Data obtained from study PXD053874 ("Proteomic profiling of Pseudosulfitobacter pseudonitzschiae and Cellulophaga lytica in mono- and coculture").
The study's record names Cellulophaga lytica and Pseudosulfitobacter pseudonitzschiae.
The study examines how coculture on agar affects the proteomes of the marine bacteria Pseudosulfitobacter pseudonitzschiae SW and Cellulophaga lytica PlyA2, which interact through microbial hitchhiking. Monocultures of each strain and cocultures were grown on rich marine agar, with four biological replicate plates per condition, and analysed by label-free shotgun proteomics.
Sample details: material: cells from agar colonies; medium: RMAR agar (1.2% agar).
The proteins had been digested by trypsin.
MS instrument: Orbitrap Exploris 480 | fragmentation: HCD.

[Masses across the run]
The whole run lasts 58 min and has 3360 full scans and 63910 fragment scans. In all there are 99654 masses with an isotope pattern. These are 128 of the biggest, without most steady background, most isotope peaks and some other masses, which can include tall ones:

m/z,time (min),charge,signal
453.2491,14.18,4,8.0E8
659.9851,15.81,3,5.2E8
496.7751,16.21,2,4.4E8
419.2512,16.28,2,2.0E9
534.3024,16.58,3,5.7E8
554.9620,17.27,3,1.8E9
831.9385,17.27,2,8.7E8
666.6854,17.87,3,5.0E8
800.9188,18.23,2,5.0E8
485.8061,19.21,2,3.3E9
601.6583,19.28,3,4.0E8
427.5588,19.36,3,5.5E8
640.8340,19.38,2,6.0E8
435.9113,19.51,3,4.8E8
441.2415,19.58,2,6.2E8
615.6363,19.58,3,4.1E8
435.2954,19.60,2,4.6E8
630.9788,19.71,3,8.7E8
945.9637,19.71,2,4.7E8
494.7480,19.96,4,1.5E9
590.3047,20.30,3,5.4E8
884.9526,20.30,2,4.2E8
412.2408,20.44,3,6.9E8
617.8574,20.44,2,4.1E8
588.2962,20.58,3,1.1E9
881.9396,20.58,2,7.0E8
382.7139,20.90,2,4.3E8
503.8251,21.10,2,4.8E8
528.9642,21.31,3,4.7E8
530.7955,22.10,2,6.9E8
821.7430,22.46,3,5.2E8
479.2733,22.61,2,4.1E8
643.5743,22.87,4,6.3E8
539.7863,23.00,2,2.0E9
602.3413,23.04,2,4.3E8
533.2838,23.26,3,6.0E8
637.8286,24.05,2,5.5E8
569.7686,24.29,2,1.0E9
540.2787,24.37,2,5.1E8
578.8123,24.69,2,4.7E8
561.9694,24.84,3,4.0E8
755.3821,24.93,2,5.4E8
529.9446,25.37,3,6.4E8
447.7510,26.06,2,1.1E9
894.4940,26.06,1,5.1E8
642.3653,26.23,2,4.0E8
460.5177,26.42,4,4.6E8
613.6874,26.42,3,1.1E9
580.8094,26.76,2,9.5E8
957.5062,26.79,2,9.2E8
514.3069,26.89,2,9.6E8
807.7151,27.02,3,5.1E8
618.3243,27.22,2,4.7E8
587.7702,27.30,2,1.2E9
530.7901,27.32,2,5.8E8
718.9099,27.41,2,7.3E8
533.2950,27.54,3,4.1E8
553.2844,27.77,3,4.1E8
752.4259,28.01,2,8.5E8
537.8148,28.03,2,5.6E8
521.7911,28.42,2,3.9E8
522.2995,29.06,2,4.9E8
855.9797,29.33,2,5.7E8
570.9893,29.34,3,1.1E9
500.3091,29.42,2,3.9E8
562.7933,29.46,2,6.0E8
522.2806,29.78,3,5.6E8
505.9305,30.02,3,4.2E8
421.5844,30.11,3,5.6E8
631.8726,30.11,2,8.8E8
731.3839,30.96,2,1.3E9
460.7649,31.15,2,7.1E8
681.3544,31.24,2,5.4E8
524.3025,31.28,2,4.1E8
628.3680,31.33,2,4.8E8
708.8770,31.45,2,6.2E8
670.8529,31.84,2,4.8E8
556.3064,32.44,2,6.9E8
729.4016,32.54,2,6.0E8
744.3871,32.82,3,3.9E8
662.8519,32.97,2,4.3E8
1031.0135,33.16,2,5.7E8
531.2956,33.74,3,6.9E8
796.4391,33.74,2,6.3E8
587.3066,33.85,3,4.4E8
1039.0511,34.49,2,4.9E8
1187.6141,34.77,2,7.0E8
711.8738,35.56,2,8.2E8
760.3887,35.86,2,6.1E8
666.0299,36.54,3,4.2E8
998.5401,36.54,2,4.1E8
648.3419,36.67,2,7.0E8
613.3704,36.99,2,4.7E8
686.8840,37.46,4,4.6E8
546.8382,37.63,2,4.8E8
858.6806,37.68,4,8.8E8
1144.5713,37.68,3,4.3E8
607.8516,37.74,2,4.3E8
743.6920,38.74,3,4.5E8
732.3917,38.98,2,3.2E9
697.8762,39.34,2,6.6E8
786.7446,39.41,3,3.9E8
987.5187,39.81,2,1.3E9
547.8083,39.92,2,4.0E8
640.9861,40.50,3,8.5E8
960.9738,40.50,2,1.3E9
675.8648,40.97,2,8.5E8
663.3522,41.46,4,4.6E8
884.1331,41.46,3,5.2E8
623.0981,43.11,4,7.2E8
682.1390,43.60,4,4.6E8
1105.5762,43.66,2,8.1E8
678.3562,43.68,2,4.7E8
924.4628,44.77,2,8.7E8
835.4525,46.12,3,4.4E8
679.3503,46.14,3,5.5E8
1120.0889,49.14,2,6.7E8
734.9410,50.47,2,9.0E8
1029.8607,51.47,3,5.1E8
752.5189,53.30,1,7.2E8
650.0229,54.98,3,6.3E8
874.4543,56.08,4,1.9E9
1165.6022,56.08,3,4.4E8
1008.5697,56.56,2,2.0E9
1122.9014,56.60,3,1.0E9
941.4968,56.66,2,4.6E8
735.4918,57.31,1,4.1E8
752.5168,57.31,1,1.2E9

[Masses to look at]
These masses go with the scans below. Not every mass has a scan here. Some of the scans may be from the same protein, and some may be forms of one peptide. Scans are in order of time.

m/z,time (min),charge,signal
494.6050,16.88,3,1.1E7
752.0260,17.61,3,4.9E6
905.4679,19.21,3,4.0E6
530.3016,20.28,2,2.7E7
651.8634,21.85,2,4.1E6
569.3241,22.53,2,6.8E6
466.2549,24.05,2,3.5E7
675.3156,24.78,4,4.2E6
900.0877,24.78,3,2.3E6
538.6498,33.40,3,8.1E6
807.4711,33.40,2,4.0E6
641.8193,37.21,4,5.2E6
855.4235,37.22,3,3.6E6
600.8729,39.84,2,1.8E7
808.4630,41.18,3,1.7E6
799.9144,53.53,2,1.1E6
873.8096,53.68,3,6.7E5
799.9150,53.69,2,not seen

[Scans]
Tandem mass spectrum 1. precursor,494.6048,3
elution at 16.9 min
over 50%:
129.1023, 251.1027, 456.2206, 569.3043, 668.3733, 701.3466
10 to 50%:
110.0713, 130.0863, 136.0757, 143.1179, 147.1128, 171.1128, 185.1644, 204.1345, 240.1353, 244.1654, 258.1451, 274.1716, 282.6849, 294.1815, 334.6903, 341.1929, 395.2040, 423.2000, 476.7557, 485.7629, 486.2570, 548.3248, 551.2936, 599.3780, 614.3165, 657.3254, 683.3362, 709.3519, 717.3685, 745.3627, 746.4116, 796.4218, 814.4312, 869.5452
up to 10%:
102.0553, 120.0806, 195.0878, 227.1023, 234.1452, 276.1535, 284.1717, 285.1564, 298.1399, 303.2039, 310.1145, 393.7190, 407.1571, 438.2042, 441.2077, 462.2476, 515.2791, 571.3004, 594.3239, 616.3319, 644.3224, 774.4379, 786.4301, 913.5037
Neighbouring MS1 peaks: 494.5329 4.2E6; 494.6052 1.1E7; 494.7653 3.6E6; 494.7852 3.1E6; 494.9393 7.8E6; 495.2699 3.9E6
Assignments:
102.0553 → Imm-E
110.0713 → Imm-H
129.1023 → y1-H2O
130.0863 → y1-NH3
143.1179 → a2
147.1128 → y1
171.1128 → b2
195.0878 → internal-GH
240.1353 → internal-EK-H2O
258.1451 → internal-EK
276.1535 → y5-H2O++
284.1717 → y2
285.1564 → y5++
310.1145 → internal-DGH
334.6903 → y6++
341.1929 → y3
423.2000 → internal-IDGH
456.2206 → y4
551.2936 → y5-H2O
569.3043 → y5
614.3165 → b6
668.3733 → y6
683.3362 → b7-H2O
701.3466 → b7
796.4218 → b8-H2O
814.4312 → b8
913.5037 → b9
Peptide call: GIEKADSIVIDGHK, secure
From: Diaminobutyrate decarboxylase (Celly_2542, F0RIL5)

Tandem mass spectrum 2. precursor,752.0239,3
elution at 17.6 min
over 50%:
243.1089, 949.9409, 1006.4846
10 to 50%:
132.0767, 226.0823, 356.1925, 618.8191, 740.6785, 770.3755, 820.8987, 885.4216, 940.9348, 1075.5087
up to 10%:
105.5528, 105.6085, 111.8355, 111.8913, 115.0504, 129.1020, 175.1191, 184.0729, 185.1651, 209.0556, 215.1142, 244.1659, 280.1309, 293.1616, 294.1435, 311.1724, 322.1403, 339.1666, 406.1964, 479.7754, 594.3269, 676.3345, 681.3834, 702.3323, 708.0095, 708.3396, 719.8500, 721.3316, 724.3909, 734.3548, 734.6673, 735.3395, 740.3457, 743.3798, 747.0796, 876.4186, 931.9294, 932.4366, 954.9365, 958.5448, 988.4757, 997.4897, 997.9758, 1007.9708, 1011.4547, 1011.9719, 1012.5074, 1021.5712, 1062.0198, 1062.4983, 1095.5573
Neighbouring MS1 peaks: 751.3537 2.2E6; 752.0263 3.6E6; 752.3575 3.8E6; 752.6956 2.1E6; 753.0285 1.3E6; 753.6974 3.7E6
Assignments:
175.1191 → y1
215.1142 → a2
226.0823 → b2-NH3
243.1089 → b2
339.1666 → b3-NH3
356.1925 → b3
479.7754 → y7++
618.8191 → y9++
676.3345 → y10++
719.8500 → y11++
770.3755 → y12++
820.8987 → y13++
876.4186 → y14-H2O++
885.4216 → y14++
940.9348 → y15-H2O++
949.9409 → y15++
958.5448 → y7
997.9758 → y16-NH3++
1006.4846 → y16++
Peptide call: NQIEETTSDYDREKLQER, secure
From: Chaperonin GroEL (groL1, A0A221K2H2, Pseudosulfitobacter pseudonitzschiae)

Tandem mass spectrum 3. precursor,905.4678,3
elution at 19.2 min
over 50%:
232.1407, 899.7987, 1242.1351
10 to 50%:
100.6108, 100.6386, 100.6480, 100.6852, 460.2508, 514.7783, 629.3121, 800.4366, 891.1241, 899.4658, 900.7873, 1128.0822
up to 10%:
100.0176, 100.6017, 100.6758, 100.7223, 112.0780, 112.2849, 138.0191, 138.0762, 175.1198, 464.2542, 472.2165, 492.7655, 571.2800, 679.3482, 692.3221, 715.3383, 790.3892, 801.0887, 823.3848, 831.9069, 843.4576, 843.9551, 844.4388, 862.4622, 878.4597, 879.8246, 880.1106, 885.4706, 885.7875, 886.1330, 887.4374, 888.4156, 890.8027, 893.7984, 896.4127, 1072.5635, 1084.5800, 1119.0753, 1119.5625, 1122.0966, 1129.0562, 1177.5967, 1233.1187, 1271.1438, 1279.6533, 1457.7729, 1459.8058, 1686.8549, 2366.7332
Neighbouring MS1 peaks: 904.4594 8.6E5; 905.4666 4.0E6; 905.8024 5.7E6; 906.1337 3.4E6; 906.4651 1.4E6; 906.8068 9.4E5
Assignments: nothing assigned
Peptide call: none found

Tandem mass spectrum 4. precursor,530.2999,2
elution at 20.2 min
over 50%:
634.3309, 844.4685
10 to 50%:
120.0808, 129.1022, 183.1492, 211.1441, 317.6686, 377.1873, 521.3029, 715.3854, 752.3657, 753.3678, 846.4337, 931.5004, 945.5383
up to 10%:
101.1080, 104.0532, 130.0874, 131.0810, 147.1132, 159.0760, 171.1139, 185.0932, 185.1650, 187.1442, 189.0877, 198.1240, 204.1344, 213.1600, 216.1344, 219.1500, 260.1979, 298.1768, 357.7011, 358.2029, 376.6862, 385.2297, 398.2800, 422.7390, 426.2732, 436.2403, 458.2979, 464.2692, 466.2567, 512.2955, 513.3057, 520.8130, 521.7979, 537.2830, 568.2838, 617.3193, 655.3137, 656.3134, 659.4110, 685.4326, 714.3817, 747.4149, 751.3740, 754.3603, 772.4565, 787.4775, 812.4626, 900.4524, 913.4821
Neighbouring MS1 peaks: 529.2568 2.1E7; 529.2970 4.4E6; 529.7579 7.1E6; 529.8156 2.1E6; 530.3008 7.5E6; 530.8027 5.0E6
Assignments:
101.1080 → a1
120.0808 → Imm-F
131.0810 → internal-TG-CO
159.0760 → internal-TG
183.1492 → internal-PI-CO
185.0932 → internal-SP
198.1240 → b2-H2O
211.1441 → internal-PI
216.1344 → b2
298.1768 → internal-SPI
317.6686 → y6++
422.7390 → y8++
426.2732 → b4
466.2567 → y9++
537.2830 → y5
634.3309 → y6
747.4149 → y7
844.4685 → y8
913.4821 → y9-H2O
931.5004 → y9
Peptide call: KSPIPTGFGR, secure
From: ATP synthase subunit a (atpB, F0RHV1)

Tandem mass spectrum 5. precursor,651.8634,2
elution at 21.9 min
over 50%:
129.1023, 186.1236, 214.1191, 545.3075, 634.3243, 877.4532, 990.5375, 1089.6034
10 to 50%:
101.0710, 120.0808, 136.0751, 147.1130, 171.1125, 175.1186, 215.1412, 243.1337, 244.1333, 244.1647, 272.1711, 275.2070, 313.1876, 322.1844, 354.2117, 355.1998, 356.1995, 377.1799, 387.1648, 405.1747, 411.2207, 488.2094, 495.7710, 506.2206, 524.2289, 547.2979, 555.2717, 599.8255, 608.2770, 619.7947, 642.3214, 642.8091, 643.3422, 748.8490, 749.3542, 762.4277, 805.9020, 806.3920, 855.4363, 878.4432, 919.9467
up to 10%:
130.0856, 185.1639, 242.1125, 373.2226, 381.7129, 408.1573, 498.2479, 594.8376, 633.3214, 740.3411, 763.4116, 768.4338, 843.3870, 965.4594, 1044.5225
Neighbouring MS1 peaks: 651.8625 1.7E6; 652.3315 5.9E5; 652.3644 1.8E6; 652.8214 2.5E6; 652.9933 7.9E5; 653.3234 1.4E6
Assignments:
120.0808 → Imm-F
175.1186 → y1
186.1236 → a2
214.1191 → b2
272.1711 → y2
313.1876 → b3
381.7129 → y7++
495.7710 → y9++
545.3075 → y10++
547.2979 → y5
594.8376 → y11++
634.3243 → y6
643.3422 → p-NH3++
762.4277 → y7
877.4532 → y8
990.5375 → y9
1089.6034 → y10
Peptide call: NVVLDKSFGAPR, secure
From: Chaperonin GroEL (groL1, A0A221K2H2, Pseudosulfitobacter pseudonitzschiae)

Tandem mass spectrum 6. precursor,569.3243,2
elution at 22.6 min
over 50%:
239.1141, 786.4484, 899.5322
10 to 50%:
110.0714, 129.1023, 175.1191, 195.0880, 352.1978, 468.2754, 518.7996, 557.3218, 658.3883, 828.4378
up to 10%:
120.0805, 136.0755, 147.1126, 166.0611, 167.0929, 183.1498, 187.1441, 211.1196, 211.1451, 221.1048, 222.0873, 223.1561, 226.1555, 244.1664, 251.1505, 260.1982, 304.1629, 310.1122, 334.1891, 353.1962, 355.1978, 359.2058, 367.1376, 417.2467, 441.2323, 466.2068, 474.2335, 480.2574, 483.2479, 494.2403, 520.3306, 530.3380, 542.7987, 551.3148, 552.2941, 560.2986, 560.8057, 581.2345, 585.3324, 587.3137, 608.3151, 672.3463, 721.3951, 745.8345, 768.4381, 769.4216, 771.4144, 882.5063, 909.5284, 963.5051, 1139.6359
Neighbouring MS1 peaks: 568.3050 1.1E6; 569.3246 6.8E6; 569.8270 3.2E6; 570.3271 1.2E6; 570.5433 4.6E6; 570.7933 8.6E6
Assignments:
110.0714 → Imm-H
175.1191 → y1
211.1196 → a2
221.1048 → b2-H2O
223.1561 → internal-HL-CO
239.1141 → b2
251.1505 → internal-HL
304.1629 → y2
334.1891 → b3-H2O
352.1978 → b3
417.2467 → y3
480.2574 → b4
518.7996 → y8++
560.8057 → p-NH3++
608.3151 → b5
658.3883 → y5
721.3951 → b6
768.4381 → y6-H2O
769.4216 → y6-NH3
786.4484 → y6
882.5063 → y7-NH3
899.5322 → y7
Peptide call: THLQQLLER, secure
From: Diaminobutyrate decarboxylase (Celly_2542, F0RIL5)

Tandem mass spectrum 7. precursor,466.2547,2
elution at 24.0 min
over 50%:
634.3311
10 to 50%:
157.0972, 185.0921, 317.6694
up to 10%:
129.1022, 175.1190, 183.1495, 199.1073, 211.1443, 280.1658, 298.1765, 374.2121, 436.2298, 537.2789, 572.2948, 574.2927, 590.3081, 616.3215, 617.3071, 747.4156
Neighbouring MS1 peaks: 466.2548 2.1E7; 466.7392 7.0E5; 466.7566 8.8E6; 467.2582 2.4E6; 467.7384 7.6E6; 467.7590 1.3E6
Compared with scan 4, this peptide measures about 128.09 Da lighter. The peaks in common include scan 4's y5, y6, y6++ and y7. Moved by the same mass: scan 4's b4 to 298.1765 (b3 here).
Assignments:
157.0972 → a2
175.1190 → y1
183.1495 → internal-PI-CO
185.0921 → b2
199.1073 → internal-PT
211.1443 → internal-PI
280.1658 → b3-H2O
298.1765 → b3
317.6694 → y6++
374.2121 → y7++
436.2298 → y4
537.2789 → y5
616.3215 → y6-H2O
617.3071 → y6-NH3
634.3311 → y6
747.4156 → y7
Peptide call: SPIPTGFGR, secure
From: ATP synthase subunit a (atpB, F0RHV1)

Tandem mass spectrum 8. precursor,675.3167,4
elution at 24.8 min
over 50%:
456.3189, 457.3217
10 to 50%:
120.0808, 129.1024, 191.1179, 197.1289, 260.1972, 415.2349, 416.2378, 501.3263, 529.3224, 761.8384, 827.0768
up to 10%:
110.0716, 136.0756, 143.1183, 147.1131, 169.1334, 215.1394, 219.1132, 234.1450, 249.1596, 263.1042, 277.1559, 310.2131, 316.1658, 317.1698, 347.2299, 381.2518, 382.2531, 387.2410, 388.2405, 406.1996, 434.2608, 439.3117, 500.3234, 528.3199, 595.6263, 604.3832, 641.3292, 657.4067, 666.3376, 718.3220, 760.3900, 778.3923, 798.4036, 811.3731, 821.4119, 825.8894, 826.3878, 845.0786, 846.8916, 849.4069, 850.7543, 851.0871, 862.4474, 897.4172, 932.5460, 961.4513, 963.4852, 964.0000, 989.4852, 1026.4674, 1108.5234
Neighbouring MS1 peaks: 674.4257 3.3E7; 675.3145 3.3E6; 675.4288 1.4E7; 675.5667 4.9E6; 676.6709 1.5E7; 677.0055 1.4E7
Assignments:
110.0716 → Imm-H
120.0808 → Imm-F
129.1024 → y1-H2O
136.0756 → Imm-Y
147.1131 → y1
249.1596 → a2
277.1559 → b2
406.1996 → b3
641.3292 → y6
718.3220 → y12++
760.3900 → y7-H2O
761.8384 → y13++
778.3923 → y7
811.3731 → y14++
846.8916 → y15++
897.4172 → y16++
961.4513 → y18++
Peptide call: IYELEEGATAVSFDEEHHATNAHK, probable
From: ATP synthase subunit a (atpB, F0RHV1)

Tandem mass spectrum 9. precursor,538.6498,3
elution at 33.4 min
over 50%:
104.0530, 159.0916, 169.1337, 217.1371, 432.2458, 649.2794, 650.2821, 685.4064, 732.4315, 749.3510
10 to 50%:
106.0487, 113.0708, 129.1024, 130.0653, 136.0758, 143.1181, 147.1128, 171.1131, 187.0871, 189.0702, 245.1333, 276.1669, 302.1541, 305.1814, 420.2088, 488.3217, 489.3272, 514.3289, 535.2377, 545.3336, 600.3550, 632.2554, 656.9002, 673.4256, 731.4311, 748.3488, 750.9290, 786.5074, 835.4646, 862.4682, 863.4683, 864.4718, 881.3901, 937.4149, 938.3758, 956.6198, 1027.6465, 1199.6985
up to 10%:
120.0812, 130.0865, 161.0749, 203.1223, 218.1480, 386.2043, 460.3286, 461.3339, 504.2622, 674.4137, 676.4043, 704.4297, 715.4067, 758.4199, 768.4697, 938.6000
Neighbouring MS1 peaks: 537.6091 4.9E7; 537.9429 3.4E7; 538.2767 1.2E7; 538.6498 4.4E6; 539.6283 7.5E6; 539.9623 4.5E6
Assignments:
104.0530 → Imm-M
129.1024 → y1-H2O
130.0865 → y1-NH3
143.1181 → internal-GL-CO
147.1128 → y1
159.0916 → y3-H2O++
161.0749 → internal-MG-CO
171.1131 → internal-GL
189.0702 → internal-MG
217.1371 → a2
245.1333 → b2
302.1541 → b3
432.2458 → y4
514.3289 → y10++
545.3336 → y5
600.3550 → y12++
656.9002 → y13++
673.4256 → y6
676.4043 → y14-H2O++
685.4064 → y14++
750.9290 → y15++
786.5074 → y7
938.6000 → y9-H2O
956.6198 → y9
1027.6465 → y10
1199.6985 → y12
Peptide call: IMGLGDAGIIKIPSTK, secure
From: Diaminobutyrate decarboxylase (Celly_2542, F0RIL5)
Another precursor seems to contribute: KVFLWGMVNDDSAK, charge 3, m/z 537.28; its peaks: y3 305.1814, y4 420.2088, b4 488.3217, y5 535.2377, y6 649.2794, y7 748.3488, b7 862.4682

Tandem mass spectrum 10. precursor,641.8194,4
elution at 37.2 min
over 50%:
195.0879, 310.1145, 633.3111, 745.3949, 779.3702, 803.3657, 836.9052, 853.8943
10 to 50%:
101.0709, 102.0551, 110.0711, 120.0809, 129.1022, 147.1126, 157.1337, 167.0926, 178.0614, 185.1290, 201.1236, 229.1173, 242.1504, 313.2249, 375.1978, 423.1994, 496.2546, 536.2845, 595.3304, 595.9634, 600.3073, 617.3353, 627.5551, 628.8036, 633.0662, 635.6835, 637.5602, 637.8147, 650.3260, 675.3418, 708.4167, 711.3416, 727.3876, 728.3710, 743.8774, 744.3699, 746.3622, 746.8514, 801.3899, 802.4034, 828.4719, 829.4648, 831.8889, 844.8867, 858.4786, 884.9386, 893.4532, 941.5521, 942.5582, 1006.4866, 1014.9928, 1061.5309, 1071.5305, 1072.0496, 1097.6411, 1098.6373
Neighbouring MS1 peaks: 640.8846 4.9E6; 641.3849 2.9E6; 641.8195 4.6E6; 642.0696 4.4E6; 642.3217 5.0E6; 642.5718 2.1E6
Assignments:
101.0709 → Imm-Q
102.0551 → Imm-E
110.0711 → Imm-H
120.0809 → Imm-F
129.1022 → y1-H2O
147.1126 → y1
157.1337 → internal-LA-CO
167.0926 → a2
185.1290 → internal-LA
195.0879 → b2
201.1236 → internal-DL-CO
229.1173 → internal-DL
242.1504 → internal-LQ
310.1145 → b3
375.1978 → y3
423.1994 → b4
496.2546 → y12+++
536.2845 → b5
595.9634 → y15+++
600.3073 → y5-NH3
617.3353 → y5
637.5602 → p-NH3++++
637.8147 → p-NH3++++ 13C
650.3260 → b6
675.3418 → y11++
728.3710 → y6-NH3
743.8774 → y12++
745.3949 → y6
779.3702 → b7
801.3899 → y13++
803.3657 → b14++
836.9052 → y14++
844.8867 → b15-H2O++
853.8943 → b15++
858.4786 → y7
884.9386 → y15-NH3++
893.4532 → y15++
1006.4866 → y17-NH3++
1014.9928 → y17++
1071.5305 → y18++
Peptide call: GHDLINELADHFENTLQNKNNK, secure
From: Diaminobutyrate decarboxylase (Celly_2542, F0RIL5)

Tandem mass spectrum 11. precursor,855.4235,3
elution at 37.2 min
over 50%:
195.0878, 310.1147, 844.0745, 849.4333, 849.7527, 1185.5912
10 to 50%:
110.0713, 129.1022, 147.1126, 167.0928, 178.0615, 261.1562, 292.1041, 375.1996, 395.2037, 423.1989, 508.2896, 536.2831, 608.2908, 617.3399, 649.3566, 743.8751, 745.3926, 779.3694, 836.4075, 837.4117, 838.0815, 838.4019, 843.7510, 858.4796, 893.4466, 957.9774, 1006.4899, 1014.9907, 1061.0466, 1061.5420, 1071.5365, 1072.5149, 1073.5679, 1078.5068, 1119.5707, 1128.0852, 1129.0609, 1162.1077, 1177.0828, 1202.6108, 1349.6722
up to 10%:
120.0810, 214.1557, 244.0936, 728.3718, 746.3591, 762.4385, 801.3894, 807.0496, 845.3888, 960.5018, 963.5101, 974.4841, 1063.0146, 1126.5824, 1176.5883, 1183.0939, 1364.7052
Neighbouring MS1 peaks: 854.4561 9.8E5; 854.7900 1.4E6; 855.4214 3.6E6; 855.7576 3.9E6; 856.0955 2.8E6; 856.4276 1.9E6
Same neutral mass as scan 10, at another charge and at about the same time. The peaks in common include scan 10's y5, y6, y7, y12++, y13++, y15++, y17++ and y18++.
Assignments:
110.0713 → Imm-H
120.0810 → Imm-F
129.1022 → y1-H2O
147.1126 → y1
167.0928 → a2
195.0878 → b2
244.0936 → internal-NE
261.1562 → y2
292.1041 → b3-H2O
310.1147 → b3
375.1996 → y3
395.2037 → a4
423.1989 → b4
508.2896 → a5
536.2831 → b5
608.2908 → b11++
617.3399 → y5
728.3718 → y6-NH3
743.8751 → y12++
745.3926 → y6
779.3694 → b7
801.3894 → y13++
845.3888 → b15-NH3++
849.7527 → p-NH3+++
858.4796 → y7
893.4466 → y15++
957.9774 → y16++
1006.4899 → y17-NH3++
1014.9907 → y17++
1063.0146 → y18-NH3++
1071.5365 → y18++
1073.5679 → y9
1078.5068 → b10
1119.5707 → y19-NH3++
1128.0852 → y19++
1176.5883 → y20-H2O++
1177.0828 → y20-NH3++
1185.5912 → y20++
1202.6108 → y10
1349.6722 → y11
Peptide call: GHDLINELADHFENTLQNKNNK, secure
From: Diaminobutyrate decarboxylase (Celly_2542, F0RIL5)

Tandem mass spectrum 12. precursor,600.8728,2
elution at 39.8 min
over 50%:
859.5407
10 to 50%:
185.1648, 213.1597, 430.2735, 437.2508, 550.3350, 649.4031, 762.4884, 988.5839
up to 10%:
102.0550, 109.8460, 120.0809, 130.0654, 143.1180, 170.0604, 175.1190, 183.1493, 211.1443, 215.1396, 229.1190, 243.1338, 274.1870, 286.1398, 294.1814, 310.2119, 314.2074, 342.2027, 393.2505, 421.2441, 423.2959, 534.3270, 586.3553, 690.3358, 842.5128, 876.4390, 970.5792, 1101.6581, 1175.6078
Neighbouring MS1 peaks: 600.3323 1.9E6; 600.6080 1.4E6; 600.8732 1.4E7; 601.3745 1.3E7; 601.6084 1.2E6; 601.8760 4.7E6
Assignments:
102.0550 → Imm-E
175.1190 → y1
183.1493 → internal-PL-CO
185.1648 → a2
211.1443 → internal-PL
213.1597 → b2
215.1396 → internal-LE-CO
243.1338 → internal-LE
274.1870 → y2
310.2119 → internal-PLV
314.2074 → a3
342.2027 → b3
421.2441 → b4-H2O
423.2959 → internal-PLVL
430.2735 → y7++
437.2508 → y3
534.3270 → b5-H2O
550.3350 → y4
649.4031 → y5
762.4884 → y6
842.5128 → y7-NH3
859.5407 → y7
970.5792 → y8-H2O
988.5839 → y8
1101.6581 → y9
Peptide call: VLEPLVLYVR, secure
From: ATP synthase subunit a (atpB, F0RHV1)

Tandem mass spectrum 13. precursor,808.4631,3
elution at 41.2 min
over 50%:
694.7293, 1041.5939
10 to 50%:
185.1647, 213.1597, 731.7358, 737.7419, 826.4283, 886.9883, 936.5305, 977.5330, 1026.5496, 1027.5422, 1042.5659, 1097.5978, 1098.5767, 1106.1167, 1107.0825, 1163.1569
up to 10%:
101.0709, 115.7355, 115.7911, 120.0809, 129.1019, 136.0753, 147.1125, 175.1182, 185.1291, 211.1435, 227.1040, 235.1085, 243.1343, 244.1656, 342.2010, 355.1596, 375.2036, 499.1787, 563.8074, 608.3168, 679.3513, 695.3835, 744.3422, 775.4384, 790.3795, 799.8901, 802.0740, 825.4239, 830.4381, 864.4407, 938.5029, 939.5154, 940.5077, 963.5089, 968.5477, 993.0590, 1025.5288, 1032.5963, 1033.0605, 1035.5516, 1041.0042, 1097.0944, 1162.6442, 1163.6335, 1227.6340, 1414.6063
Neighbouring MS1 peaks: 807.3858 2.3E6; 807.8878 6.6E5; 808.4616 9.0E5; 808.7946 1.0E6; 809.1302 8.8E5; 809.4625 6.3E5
Against scan 12, the neutral mass is about 1222.64 Da heavier. Recurring here: that scan's b2 and b3. Moved by the same mass, divided by the ion's charge: that scan's y7++ to 1041.5939 (y18++ here).
Assignments:
129.1019 → y1-H2O
136.0753 → Imm-Y
147.1125 → y1
185.1291 → internal-IA
185.1647 → a2
211.1435 → internal-PL
213.1597 → b2
227.1040 → internal-EP
243.1343 → internal-LE
342.2010 → b3
563.8074 → y10++
694.7293 → y18+++
737.7419 → y19+++
775.4384 → y20+++
830.4381 → y14++
886.9883 → y15++
936.5305 → y16++
993.0590 → y17++
1032.5963 → y18-H2O++
1033.0605 → y18-NH3++
1041.5939 → y18++
1097.0944 → y19-H2O++
1097.5978 → y19-NH3++
1106.1167 → y19++
1162.6442 → y20++
Peptide call: VLEPLVLYVRDEIARPNIGEK, probable
From: ATP synthase subunit a (atpB, F0RHV1)

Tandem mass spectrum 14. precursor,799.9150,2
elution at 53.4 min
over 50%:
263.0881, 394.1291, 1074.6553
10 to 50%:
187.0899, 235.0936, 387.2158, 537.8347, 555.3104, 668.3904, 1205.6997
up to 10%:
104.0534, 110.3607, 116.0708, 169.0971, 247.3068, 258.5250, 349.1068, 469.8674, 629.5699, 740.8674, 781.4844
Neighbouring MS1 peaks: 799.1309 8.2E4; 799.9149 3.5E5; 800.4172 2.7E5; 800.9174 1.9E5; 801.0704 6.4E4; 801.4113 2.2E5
Assignments:
104.0534 → Imm-M
169.0971 → internal-PA
235.0936 → a2
263.0881 → b2
394.1291 → b3
537.8347 → y10++
555.3104 → internal-PALTTA
1074.6553 → y10
1205.6997 → y11
Peptide call: MMMMPALTTALLFK, uncertain
From: Diaminobutyrate decarboxylase (Celly_2542, F0RIL5), if the peptide is right

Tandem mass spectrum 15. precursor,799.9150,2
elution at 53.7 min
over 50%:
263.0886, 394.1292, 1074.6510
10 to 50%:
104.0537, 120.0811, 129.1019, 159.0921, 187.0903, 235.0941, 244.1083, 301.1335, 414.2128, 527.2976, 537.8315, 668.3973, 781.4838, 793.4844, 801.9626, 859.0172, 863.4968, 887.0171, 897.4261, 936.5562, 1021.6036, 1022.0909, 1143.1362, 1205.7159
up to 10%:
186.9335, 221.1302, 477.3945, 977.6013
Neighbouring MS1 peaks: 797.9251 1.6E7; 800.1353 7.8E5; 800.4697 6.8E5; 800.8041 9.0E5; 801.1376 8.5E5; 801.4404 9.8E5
Assignments:
104.0537 → Imm-M
120.0811 → Imm-F
129.1019 → y1-H2O
235.0941 → a2
263.0886 → b2
394.1292 → b3
537.8315 → y10++
793.4844 → y7
977.6013 → y9
1074.6510 → y10
Peptide call: MMMMPALTTALLFK, probable
From: Diaminobutyrate decarboxylase (Celly_2542, F0RIL5)

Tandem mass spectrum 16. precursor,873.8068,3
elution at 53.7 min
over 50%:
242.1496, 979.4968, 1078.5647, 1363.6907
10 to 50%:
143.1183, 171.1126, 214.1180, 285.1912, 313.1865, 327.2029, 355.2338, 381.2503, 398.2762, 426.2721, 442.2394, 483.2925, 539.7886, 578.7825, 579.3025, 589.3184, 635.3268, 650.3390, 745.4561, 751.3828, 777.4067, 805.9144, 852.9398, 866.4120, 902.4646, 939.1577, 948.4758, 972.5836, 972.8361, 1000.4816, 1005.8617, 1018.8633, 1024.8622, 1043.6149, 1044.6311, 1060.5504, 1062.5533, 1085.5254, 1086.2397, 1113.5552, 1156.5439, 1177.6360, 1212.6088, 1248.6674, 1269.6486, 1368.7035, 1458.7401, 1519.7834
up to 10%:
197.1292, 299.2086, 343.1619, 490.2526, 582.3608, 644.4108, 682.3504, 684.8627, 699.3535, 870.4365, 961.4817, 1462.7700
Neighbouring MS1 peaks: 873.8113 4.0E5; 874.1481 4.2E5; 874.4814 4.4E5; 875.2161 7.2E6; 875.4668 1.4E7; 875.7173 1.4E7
Assignments:
644.4108 → y6
745.4561 → y7
972.5836 → y9
1043.6149 → y10
1060.5504 → b11
Peptide call: AGYTQAANGILTSGGTLANLTALLTAR, uncertain
From: Diaminobutyrate decarboxylase (Celly_2542, F0RIL5), if the peptide is right

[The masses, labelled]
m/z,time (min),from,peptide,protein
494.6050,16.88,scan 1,GIEKADSIVIDGHK,Diaminobutyrate decarboxylase (F0RIL5)
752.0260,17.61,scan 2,NQIEETTSDYDREKLQER,groL1
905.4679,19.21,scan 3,unlabelled,-
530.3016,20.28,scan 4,KSPIPTGFGR,atpB
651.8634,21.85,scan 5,NVVLDKSFGAPR,groL1
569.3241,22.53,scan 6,THLQQLLER,Diaminobutyrate decarboxylase (F0RIL5)
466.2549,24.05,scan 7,SPIPTGFGR,atpB
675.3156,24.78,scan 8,IYELEEGATAVSFDEEHHATNAHK,atpB
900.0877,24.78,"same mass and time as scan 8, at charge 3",IYELEEGATAVSFDEEHHATNAHK,atpB
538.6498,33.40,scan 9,IMGLGDAGIIKIPSTK,Diaminobutyrate decarboxylase (F0RIL5)
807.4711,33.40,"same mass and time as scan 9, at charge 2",IMGLGDAGIIKIPSTK,Diaminobutyrate decarboxylase (F0RIL5)
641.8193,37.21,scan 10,GHDLINELADHFENTLQNKNNK,Diaminobutyrate decarboxylase (F0RIL5)
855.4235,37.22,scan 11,GHDLINELADHFENTLQNKNNK,Diaminobutyrate decarboxylase (F0RIL5)
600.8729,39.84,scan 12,VLEPLVLYVR,atpB
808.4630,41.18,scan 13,VLEPLVLYVRDEIARPNIGEK,atpB
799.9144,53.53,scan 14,MMMMPALTTALLFK (uncertain),"Diaminobutyrate decarboxylase (F0RIL5), if the peptide is right"
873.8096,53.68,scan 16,AGYTQAANGILTSGGTLANLTALLTAR (uncertain),"Diaminobutyrate decarboxylase (F0RIL5), if the peptide is right"
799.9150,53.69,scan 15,MMMMPALTTALLFK,Diaminobutyrate decarboxylase (F0RIL5)

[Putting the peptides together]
- Scans 1, 6, 9, 10, 11 and 15: 5 peptides of Diaminobutyrate decarboxylase (Celly_2542, F0RIL5). These scans cover residues 17-38, 191-206, 283-310 and 457-465 of its 471 residues. Scans 14 and 16 may belong here too.
- Scans 2 and 5: 2 peptides of Chaperonin GroEL (groL1, A0A221K2H2, Pseudosulfitobacter pseudonitzschiae). These scans cover residues 37-48 and 351-368 of its 549 residues.
- Scans 4, 7, 8, 12 and 13: 5 peptides of ATP synthase subunit a (atpB, F0RHV1). These scans cover residues 117-140 and 173-203 of its 371 residues.